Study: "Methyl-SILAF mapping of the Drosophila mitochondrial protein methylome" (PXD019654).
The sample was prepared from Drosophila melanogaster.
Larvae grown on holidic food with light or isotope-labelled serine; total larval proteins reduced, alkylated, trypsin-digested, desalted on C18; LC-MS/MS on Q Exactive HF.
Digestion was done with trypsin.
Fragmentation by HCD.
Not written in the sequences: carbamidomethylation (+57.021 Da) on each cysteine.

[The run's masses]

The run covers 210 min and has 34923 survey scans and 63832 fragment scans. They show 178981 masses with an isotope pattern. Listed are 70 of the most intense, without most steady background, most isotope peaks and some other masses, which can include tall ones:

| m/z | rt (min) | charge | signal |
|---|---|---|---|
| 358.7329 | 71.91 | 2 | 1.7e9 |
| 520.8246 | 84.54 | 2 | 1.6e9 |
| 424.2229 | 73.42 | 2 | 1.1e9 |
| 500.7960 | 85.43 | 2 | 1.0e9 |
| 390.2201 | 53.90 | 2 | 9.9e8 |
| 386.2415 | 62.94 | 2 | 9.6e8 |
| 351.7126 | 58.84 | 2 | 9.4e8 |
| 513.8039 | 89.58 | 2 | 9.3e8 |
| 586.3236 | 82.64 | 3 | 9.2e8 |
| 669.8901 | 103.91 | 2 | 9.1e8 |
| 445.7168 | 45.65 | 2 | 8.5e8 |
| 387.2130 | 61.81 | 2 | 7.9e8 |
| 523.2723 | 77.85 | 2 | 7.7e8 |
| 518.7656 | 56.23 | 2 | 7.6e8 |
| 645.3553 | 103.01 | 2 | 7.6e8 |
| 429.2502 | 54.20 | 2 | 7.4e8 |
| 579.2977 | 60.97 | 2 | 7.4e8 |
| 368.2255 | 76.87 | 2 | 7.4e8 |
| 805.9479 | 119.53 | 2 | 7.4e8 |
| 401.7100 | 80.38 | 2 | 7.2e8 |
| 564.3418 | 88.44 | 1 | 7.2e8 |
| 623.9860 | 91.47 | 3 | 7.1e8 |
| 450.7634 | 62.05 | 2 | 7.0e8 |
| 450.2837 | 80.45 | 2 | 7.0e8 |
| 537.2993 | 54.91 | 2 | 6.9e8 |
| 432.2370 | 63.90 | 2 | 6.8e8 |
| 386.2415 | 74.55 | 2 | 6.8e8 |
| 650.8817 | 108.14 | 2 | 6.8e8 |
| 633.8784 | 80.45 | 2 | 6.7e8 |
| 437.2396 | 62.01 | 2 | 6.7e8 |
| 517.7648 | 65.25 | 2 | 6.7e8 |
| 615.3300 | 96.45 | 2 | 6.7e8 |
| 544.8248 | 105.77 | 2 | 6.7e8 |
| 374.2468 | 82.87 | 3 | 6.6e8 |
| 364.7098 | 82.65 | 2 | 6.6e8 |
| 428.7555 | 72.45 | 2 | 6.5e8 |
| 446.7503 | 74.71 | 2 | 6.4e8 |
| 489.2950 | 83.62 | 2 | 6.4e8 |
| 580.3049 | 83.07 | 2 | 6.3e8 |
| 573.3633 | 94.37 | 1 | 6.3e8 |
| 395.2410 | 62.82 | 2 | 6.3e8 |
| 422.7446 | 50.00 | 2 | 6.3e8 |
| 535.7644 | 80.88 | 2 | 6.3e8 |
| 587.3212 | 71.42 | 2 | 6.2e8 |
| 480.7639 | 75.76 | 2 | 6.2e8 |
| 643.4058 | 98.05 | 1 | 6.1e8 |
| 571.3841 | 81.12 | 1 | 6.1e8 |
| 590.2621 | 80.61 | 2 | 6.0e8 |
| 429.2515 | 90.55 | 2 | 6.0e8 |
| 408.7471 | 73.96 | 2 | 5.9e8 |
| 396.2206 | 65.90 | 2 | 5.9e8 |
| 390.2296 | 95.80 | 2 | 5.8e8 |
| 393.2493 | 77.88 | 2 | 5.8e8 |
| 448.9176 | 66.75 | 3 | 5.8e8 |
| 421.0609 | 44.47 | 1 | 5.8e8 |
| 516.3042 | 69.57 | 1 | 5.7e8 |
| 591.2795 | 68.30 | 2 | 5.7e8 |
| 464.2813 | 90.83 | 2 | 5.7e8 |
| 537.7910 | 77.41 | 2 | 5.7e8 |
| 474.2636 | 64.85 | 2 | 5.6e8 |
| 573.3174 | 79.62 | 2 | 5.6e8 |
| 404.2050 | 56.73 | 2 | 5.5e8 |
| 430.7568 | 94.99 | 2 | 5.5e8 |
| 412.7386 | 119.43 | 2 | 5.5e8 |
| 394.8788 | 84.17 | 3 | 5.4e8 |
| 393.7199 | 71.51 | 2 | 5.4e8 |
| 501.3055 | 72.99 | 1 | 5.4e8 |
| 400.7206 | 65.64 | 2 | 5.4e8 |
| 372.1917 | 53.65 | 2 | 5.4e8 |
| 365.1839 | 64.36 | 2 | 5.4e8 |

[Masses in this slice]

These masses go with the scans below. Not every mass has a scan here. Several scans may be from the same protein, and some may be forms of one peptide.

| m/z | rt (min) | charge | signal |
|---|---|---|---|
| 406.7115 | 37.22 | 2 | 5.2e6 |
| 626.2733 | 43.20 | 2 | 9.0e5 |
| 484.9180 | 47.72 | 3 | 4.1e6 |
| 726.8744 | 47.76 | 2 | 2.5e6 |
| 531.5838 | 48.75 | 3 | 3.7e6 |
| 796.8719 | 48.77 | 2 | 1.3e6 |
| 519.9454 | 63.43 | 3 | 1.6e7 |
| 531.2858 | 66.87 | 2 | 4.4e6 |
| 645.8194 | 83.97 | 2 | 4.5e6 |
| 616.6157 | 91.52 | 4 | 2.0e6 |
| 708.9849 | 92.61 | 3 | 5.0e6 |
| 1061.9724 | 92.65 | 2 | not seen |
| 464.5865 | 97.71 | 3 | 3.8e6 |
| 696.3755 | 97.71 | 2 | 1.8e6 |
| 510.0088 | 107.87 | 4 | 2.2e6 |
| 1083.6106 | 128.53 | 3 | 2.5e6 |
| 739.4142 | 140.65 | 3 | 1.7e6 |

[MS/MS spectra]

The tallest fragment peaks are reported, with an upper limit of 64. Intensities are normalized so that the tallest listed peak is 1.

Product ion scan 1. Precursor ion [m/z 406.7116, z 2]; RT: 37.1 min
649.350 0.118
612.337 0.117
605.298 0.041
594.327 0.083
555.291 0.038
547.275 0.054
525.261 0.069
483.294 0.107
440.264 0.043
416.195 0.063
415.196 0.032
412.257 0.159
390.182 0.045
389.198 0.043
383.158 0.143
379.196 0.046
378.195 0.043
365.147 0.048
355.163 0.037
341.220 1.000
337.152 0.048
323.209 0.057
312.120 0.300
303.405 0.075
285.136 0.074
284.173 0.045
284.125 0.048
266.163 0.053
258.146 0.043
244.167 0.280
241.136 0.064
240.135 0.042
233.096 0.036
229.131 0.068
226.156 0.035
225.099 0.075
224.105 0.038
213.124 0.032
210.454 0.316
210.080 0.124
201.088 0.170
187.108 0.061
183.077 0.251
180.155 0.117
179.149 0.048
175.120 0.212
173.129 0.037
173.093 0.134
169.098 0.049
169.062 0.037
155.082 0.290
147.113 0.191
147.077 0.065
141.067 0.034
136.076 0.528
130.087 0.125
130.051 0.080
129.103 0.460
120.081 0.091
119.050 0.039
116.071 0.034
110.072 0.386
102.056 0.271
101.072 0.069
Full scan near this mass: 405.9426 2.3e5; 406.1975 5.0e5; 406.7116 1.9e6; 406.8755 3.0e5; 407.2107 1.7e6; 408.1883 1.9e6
Peak identities:
a1 102.056
y1-H2O 129.103
y1-NH3 130.087
y1 147.113
int AP 169.098
a2 173.093
b2-H2O 183.077
b2 201.088
y2-H2O 226.156
int AAP 240.135
y2 244.167
b3-H2O 312.120
y3-H2O 323.209
y3 341.220
b4-H2O 383.158
y4 412.257
y5 483.294
y6-H2O 594.327
y6 612.337
Suggested sequence: EAEAAPPK
Confidence: 99%

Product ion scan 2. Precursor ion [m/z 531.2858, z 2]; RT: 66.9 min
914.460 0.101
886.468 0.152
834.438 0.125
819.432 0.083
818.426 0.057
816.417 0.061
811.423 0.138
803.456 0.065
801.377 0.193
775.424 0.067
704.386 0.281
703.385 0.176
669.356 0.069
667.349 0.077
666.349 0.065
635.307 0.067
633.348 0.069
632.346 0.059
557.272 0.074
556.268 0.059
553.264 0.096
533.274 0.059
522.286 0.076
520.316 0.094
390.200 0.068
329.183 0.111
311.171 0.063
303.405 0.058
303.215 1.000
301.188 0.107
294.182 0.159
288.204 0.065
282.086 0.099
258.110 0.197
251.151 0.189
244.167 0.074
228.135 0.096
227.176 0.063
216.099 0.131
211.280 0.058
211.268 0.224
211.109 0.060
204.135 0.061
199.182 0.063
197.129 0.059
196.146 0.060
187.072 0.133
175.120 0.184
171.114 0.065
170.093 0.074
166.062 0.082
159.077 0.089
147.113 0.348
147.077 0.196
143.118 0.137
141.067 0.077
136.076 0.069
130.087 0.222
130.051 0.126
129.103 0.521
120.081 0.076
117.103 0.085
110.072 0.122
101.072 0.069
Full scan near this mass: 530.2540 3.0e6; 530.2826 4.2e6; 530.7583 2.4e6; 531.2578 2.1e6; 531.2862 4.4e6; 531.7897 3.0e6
Peak identities:
immonium H 110.072
immonium F 120.081
y1-H2O 129.103
y1-NH3 130.087
y1 147.113
b2 251.151
y2 294.182
y7 811.423
Suggested sequence: IHTSTIDFK
Confidence: 98%

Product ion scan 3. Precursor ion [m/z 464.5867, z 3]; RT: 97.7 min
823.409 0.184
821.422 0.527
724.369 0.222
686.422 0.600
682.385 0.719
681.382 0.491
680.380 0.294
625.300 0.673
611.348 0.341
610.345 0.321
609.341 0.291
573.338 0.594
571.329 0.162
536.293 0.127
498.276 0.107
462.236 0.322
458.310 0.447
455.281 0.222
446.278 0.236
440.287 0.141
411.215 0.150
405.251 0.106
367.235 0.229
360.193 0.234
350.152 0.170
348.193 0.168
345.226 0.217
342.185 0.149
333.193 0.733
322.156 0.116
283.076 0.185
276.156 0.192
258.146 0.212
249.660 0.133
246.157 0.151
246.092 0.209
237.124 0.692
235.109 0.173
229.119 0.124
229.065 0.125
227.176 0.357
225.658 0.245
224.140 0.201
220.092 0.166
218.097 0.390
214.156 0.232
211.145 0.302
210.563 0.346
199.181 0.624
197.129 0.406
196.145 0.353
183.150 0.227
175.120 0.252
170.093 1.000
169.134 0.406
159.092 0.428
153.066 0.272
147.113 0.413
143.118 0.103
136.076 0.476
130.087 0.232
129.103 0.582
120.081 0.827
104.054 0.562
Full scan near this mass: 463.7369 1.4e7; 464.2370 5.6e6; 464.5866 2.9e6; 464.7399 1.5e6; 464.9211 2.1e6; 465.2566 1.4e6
Peak identities:
immonium M 104.054
y1-H2O 129.103
y1-NH3 130.087
immonium Y 136.076
y1 147.113
immonium W 159.092
y2-H2O 258.146
y2 276.156
int PLM 342.185
int PVY 360.193
y6^2 411.215
b4 440.287
y3 462.236
b5 571.329
y4 625.300
y5 724.369
y6 821.422
Suggested sequence: TKPLMPVYWEK
Confidence: 99%
Likely interfering peptide: QLLDIVAR, charge 2, m/z 464.29; its peaks: y1 175.120, y2 246.157, y3 345.226, y4 458.310, y5 573.338, y6 686.422

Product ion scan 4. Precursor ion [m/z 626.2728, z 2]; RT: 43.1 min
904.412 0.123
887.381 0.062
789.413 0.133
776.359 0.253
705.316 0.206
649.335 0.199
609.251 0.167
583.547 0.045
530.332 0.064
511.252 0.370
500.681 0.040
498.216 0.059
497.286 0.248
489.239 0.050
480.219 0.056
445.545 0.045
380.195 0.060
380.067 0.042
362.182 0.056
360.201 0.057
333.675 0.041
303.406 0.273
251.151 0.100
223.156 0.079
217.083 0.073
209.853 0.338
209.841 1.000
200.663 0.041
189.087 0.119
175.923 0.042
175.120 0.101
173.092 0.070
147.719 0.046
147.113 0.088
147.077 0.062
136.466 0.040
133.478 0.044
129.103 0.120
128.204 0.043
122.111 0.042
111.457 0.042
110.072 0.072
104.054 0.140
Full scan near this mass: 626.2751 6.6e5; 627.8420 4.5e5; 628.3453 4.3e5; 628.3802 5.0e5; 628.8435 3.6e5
Peak identities:
immonium M 104.054
y1 175.120
a2 189.087
b2 217.083
y3 360.201
y4 489.239
y6 705.316
y7 776.359
y8-NH3 887.381
y8 904.412
Suggested sequence: DTMQASEEGQR
Confidence: 99%

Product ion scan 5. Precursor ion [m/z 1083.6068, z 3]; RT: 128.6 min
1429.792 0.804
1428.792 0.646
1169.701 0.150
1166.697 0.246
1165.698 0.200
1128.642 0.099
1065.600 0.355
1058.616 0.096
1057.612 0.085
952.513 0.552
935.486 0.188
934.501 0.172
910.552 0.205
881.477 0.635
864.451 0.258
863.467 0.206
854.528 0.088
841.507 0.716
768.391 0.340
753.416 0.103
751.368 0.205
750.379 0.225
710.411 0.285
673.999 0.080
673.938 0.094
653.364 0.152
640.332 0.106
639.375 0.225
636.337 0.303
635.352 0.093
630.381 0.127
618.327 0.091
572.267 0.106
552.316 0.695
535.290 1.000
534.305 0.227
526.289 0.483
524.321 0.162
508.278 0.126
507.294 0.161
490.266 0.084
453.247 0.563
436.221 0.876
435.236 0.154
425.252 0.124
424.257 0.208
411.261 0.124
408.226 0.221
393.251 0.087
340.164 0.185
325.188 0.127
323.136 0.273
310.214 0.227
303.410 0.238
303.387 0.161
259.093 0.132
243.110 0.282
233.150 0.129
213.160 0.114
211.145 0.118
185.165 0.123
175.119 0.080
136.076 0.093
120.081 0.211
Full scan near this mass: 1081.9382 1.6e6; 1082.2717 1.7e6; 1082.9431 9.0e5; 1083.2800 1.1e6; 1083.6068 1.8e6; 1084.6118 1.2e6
Peak identities:
immonium F 120.081
y1 175.119
a2 185.165
b2 213.160
b3 310.214
b4-H2O 393.251
b4 411.261
Suggested sequence: IVPTGTALGNALELATCLAKFPQRALIHDR isolated at M+2
Confidence: 55%
Could also be: anything else [45%]

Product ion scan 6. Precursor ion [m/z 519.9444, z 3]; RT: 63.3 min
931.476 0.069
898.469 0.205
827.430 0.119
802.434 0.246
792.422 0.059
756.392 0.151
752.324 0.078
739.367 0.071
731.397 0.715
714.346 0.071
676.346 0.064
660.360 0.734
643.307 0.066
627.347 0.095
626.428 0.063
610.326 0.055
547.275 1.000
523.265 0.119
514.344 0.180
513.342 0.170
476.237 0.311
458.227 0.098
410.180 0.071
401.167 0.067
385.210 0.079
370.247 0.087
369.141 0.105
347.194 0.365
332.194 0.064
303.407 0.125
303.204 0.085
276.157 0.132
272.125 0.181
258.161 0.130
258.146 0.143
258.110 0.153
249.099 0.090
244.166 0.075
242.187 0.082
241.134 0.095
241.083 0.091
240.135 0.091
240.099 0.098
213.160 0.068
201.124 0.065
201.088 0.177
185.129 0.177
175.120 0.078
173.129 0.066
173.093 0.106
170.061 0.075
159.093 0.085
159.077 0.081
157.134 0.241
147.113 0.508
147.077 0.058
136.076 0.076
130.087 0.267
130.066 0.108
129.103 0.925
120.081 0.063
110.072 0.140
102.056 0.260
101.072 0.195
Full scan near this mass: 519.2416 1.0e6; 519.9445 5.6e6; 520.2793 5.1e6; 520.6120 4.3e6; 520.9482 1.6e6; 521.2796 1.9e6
Peak identities:
immonium Q 101.072
immonium E 102.056
y1-H2O 129.103
y1-NH3 130.087
y1 147.113
int AL-CO 157.134
int EA-CO 173.093
int AL 185.129
int EA 201.088
int QE-H2O 240.099
b2 242.187
int QE 258.110
y2-H2O 258.146
int EAA 272.125
y2 276.157
y3 347.194
b3 370.247
int EAAL 385.210
int AEAE 401.167
y4-H2O 458.227
y4 476.237
y5 547.275
b5-NH3 610.326
b5 627.347
y6 660.360
y7 731.397
b6-NH3 739.367
b6 756.392
y8 802.434
b7 827.430
b8 898.469
y9 931.476
Suggested sequence: LKQEQEAALAEAEK
Confidence: 99%

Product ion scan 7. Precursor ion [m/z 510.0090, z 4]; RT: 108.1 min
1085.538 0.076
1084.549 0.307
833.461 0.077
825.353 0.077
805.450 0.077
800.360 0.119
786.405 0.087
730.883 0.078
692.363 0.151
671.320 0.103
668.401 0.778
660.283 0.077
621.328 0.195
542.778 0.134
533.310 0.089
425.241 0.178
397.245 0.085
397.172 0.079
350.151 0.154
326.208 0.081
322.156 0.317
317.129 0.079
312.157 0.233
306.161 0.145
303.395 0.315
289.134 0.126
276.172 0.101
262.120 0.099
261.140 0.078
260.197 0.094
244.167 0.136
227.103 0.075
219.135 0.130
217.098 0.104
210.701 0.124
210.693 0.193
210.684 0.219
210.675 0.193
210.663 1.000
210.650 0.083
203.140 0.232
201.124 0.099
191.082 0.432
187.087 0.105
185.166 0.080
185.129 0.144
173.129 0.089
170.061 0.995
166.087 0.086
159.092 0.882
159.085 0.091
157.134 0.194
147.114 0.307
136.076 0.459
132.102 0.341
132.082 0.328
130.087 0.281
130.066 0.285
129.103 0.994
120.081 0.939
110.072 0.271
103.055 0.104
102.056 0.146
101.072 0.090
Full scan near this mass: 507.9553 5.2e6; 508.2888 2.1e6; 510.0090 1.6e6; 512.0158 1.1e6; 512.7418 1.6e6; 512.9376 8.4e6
Peak identities:
immonium Q 101.072
immonium H 110.072
immonium F 120.081
y1-H2O 129.103
y1-NH3 130.087
y1 147.114
immonium W 159.092
y2 260.197
a2 306.161
y4 533.310
y9^2 542.778
b5-NH3 660.283
y12^2 730.883
y13-NH3^2 786.405
y9 1084.549
Suggested sequence: WFNQTFKPDTTHSWLK isolated at M+1
Confidence: 90%

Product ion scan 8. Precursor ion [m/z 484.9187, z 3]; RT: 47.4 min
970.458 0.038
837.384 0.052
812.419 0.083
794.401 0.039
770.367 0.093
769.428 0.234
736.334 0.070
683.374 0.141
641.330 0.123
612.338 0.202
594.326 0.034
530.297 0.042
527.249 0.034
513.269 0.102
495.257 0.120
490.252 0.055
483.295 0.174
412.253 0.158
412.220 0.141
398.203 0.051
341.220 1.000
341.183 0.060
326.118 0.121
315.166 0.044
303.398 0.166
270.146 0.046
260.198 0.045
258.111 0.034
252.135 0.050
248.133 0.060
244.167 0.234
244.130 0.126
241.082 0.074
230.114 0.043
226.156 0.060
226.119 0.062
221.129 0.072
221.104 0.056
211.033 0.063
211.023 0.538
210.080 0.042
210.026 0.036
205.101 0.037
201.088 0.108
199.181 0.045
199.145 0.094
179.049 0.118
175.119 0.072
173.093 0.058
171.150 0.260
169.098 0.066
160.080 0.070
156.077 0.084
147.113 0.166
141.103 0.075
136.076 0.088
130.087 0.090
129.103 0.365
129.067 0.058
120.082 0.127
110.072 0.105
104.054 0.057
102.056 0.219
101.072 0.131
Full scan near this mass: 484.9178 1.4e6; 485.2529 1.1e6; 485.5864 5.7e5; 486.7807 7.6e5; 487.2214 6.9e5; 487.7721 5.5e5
Compared with scan 1, the neutral mass is about 640.33 Da heavier. Shared peaks include scan 1's y1, y2, y3, y4, y5 and y6.
Peak identities:
immonium Q 101.072
immonium E 102.056
y1-H2O 129.103
y1-NH3 130.087
int PA-CO 141.103
y1 147.113
int PA 169.098
int AT 173.093
int EA 201.088
b2-H2O 226.119
y2-H2O 226.156
int TQ 230.114
b2 244.130
y2 244.167
b5-H2O^2 248.133
int PAT-H2O 252.135
int QE 258.111
int PAT 270.146
b3 341.183
y3 341.220
y8-NH3^2 398.203
b4 412.220
y4 412.253
y5 483.295
b5-H2O 495.257
b5 513.269
int PATQE 527.249
y6-H2O 594.326
y6 612.338
b6 641.330
y7 683.374
b7 770.367
y8-H2O 794.401
y8 812.419
b9 970.458
Suggested sequence: KDPATQEAEAAPPK
Confidence: 99%

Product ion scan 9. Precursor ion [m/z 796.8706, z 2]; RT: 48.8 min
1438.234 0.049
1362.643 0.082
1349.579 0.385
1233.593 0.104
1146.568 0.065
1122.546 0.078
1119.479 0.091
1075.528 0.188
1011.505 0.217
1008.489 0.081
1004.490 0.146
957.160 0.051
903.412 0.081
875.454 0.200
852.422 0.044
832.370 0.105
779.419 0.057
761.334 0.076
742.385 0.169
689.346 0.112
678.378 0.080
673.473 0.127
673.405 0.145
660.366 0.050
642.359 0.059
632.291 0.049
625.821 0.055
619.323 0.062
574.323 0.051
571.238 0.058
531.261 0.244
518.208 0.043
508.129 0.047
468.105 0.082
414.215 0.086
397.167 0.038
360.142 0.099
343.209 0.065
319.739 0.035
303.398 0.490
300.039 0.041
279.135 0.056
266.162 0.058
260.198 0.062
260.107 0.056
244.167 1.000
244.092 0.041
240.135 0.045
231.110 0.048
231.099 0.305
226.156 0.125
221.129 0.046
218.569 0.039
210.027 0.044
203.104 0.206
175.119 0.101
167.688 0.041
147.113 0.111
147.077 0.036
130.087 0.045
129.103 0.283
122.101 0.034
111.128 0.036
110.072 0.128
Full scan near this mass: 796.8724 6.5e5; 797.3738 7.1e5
Peak identities:
y1-H2O 129.103
y1-NH3 130.087
y1 147.113
a2 203.104
y2-H2O 226.156
b2 231.099
y2 244.167
b3 360.142
b5 518.208
b6-H2O 571.238
y5 574.323
y6 689.346
y8 875.454
y9 1004.490
y10 1075.528
y11 1146.568
y12 1233.593
b13 1349.579
y13 1362.643
Suggested sequence: TEESAAESVDSKDPK
Confidence: 99%

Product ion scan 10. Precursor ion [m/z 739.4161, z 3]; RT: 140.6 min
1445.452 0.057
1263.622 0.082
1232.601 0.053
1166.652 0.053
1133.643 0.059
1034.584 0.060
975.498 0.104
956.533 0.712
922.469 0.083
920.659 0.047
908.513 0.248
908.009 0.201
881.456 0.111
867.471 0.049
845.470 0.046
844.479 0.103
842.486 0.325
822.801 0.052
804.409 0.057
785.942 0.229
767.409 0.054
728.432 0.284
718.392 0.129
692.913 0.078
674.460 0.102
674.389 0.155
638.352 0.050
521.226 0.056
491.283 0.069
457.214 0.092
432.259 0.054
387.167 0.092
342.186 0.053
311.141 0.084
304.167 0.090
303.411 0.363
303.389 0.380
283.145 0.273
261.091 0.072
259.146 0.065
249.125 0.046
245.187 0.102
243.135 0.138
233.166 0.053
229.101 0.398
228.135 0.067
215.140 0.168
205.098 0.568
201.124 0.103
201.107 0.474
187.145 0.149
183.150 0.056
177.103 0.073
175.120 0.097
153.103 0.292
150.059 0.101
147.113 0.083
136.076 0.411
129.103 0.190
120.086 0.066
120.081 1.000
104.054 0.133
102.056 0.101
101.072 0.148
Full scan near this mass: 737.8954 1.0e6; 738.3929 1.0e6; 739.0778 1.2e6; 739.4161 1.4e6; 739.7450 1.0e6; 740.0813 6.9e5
Peak identities:
immonium M 104.054
immonium F 120.081
y1 175.120
a2 177.103
b2 205.098
b3 304.167
int PML 342.186
y4 432.259
int PMLD 457.214
y13^2 692.913
y14^2 728.432
y15^2 785.942
y16^2 842.486
y8 844.479
y17^2 908.009
y17^2 13C 908.513
y18^2 956.533
y20^2 1034.584
Suggested sequence: FGVPMLDAGTIRLPAMIGLSR isolated at M+1
Confidence: 99%

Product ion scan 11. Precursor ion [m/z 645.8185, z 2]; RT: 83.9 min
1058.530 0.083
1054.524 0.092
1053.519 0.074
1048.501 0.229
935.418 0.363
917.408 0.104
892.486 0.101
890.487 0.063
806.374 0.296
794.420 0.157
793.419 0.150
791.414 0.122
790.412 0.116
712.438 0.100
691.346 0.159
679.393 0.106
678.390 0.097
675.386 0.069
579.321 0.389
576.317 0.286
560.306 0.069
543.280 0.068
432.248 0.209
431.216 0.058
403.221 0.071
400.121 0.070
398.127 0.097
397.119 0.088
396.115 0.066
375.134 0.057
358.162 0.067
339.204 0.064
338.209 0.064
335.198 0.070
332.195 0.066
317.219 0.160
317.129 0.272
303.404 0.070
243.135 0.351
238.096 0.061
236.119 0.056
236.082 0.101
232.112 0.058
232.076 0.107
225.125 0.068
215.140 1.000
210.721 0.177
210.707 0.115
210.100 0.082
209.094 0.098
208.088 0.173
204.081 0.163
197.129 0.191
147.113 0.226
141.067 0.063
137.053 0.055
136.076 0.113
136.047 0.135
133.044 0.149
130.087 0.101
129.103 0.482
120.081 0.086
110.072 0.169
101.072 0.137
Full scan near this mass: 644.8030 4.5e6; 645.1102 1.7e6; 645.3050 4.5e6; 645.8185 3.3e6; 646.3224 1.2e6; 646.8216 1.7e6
Peak identities:
immonium Q 101.072
y1-H2O 129.103
y1-NH3 130.087
y1 147.113
a2 215.140
b2-H2O 225.125
b2 243.135
y3 317.219
b3-H2O 338.209
int IED 358.162
int DMQ 375.134
y4 432.248
y5-NH3 543.280
y5 560.306
y6 691.346
y7 806.374
y8-H2O 917.408
y8 935.418
y9 1048.501
Suggested sequence: EIIEDMQN[Deamidated]GIK
Confidence: 99%

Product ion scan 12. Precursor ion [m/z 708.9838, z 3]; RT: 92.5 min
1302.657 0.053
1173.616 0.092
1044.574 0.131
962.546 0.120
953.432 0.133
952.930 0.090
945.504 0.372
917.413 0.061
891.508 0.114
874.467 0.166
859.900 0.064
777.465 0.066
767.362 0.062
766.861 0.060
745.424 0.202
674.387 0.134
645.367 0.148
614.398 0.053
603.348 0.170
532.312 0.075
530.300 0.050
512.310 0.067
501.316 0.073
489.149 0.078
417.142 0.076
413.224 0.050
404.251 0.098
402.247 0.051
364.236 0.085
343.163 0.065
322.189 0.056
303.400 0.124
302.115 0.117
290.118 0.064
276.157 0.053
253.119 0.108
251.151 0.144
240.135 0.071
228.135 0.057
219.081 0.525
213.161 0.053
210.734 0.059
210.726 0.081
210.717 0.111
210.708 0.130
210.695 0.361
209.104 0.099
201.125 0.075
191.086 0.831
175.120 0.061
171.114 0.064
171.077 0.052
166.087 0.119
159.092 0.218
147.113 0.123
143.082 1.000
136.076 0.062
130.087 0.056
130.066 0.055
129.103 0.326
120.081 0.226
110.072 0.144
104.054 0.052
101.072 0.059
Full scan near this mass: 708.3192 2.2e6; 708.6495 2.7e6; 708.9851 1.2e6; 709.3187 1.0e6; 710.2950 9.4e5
Peak identities:
immonium Q 101.072
immonium M 104.054
y1-H2O 129.103
y1-NH3 130.087
int AA 143.082
y1 147.113
immonium W 159.092
int VA 171.114
a2 191.086
b2 219.081
y2 276.157
b3 290.118
int DW 302.115
int AEAA 343.163
y3 404.251
int DWD 417.142
int DDEE 489.149
y4 532.312
y5 603.348
y6 674.387
y7 745.424
y14^2 766.861
y14^2 13C 767.362
y15^2 859.900
y8 874.467
y16^2 917.413
y9 945.504
y17^2 952.930
y17^2 13C 953.432
y10 1044.574
y11 1173.616
y12 1302.657
Suggested sequence: SMADWDDEEVAEAAAQKEK isolated at M+2
Confidence: 99%

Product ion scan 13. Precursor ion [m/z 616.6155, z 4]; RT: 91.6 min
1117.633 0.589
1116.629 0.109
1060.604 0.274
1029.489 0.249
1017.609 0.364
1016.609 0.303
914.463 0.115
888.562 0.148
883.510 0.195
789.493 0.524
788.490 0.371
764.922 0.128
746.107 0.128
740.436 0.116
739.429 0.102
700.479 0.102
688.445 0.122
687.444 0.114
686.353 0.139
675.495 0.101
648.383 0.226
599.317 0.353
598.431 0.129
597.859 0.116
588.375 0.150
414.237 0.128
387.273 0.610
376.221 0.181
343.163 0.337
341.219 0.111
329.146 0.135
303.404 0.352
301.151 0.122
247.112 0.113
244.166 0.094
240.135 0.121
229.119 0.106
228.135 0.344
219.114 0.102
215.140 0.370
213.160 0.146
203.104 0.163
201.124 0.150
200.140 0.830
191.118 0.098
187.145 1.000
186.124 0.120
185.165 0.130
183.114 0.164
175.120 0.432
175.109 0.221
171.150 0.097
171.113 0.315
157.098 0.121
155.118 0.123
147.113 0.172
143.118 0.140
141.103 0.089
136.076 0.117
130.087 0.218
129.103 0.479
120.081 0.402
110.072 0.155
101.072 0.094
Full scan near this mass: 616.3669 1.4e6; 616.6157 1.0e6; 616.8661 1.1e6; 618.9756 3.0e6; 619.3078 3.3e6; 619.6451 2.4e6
Peak identities:
immonium Q 101.072
y1 175.120
a2 200.140
b2 228.135
b3 341.219
y10^2 597.859
y11^2 648.383
y15^2 883.510
b18^2 1016.609
Suggested sequence: NILVEKDKNITLIGINRPQQR isolated at M+1
Confidence: 90%

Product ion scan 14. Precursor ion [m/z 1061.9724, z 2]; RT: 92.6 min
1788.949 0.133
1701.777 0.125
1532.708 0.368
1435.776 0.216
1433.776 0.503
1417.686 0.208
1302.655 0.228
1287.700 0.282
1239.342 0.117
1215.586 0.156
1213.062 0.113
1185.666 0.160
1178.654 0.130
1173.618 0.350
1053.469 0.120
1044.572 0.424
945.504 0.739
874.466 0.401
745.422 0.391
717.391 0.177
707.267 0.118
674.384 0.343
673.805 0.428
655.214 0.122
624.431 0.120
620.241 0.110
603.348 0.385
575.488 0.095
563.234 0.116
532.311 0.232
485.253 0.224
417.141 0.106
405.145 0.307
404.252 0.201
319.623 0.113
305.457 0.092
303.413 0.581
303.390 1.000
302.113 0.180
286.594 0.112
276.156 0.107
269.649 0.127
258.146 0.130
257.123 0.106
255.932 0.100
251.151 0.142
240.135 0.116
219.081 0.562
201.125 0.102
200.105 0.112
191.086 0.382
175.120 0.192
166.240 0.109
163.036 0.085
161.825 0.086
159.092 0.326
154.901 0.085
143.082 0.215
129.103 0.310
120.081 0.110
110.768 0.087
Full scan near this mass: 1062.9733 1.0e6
Peak identities:
y1-H2O 129.103
int AA 143.082
immonium W 159.092
a2 191.086
int AQ 200.105
b2 219.081
y2-H2O 258.146
y2 276.156
int DW 302.113
y3 404.252
b4 405.145
int DWD 417.141
y4 532.311
y5 603.348
y6 674.384
y7 745.422
y8 874.466
y9 945.504
y10 1044.572
y11 1173.618
y12 1302.655
y13 1417.686
y14 1532.708
y15-NH3 1701.777
Suggested sequence: SMADWDDEEVAEAAAQKEK
Confidence: 99%

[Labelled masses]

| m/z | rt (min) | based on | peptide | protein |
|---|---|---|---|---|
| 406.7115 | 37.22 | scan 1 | EAEAAPPK | Srlp |
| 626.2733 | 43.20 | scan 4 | DTMQASEEGQR | Coq4 |
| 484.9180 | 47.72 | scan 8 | KDPATQEAEAAPPK | Srlp |
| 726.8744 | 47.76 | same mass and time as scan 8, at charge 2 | KDPATQEAEAAPPK | Srlp |
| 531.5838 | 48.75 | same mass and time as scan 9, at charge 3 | TEESAAESVDSKDPK | Srlp |
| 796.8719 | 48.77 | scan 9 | TEESAAESVDSKDPK | Srlp |
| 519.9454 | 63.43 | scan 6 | LKQEQEAALAEAEK | Srlp |
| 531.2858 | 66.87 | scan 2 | IHTSTIDFK | Coq4 |
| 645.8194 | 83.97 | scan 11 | EIIEDMQN[Deamidated]GIK | Srlp |
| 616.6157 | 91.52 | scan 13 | NILVEKDKNITLIGINRPQQR isolated at M+1 | Srlp |
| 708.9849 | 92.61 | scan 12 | SMADWDDEEVAEAAAQKEK isolated at M+2 | Srlp |
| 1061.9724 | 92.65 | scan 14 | SMADWDDEEVAEAAAQKEK | Srlp |
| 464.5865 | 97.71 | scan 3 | TKPLMPVYWEK | Coq4 |
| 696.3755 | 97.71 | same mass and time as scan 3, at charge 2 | TKPLMPVYWEK | Coq4 |
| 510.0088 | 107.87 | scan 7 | WFNQTFKPDTTHSWLK isolated at M+1 | Srlp |
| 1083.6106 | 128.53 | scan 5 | IVPTGTALGNALELATCLAKFPQRALIHDR isolated at M+2 (uncertain) | Srlp, if the peptide is right |
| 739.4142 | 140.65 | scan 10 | FGVPMLDAGTIRLPAMIGLSR isolated at M+1 | Srlp |

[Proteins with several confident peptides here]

- Scans 1, 6, 7, 8, 9, 10, 11, 12, 13 and 14: 9 peptides of LP03547p (Srlp, Q9VG69). These scans cover residues 34-68, 181-201, 282-308, 312-344 and 358-372 of its 378 residues. Scan 5 may belong here too.
- Scans 2, 3 and 4: 3 peptides of Ubiquinone biosynthesis protein COQ4 homolog, mitochondrial (Coq4, Q9VVG6). These scans cover residues 95-105, 113-121 and 237-247 of its 268 residues.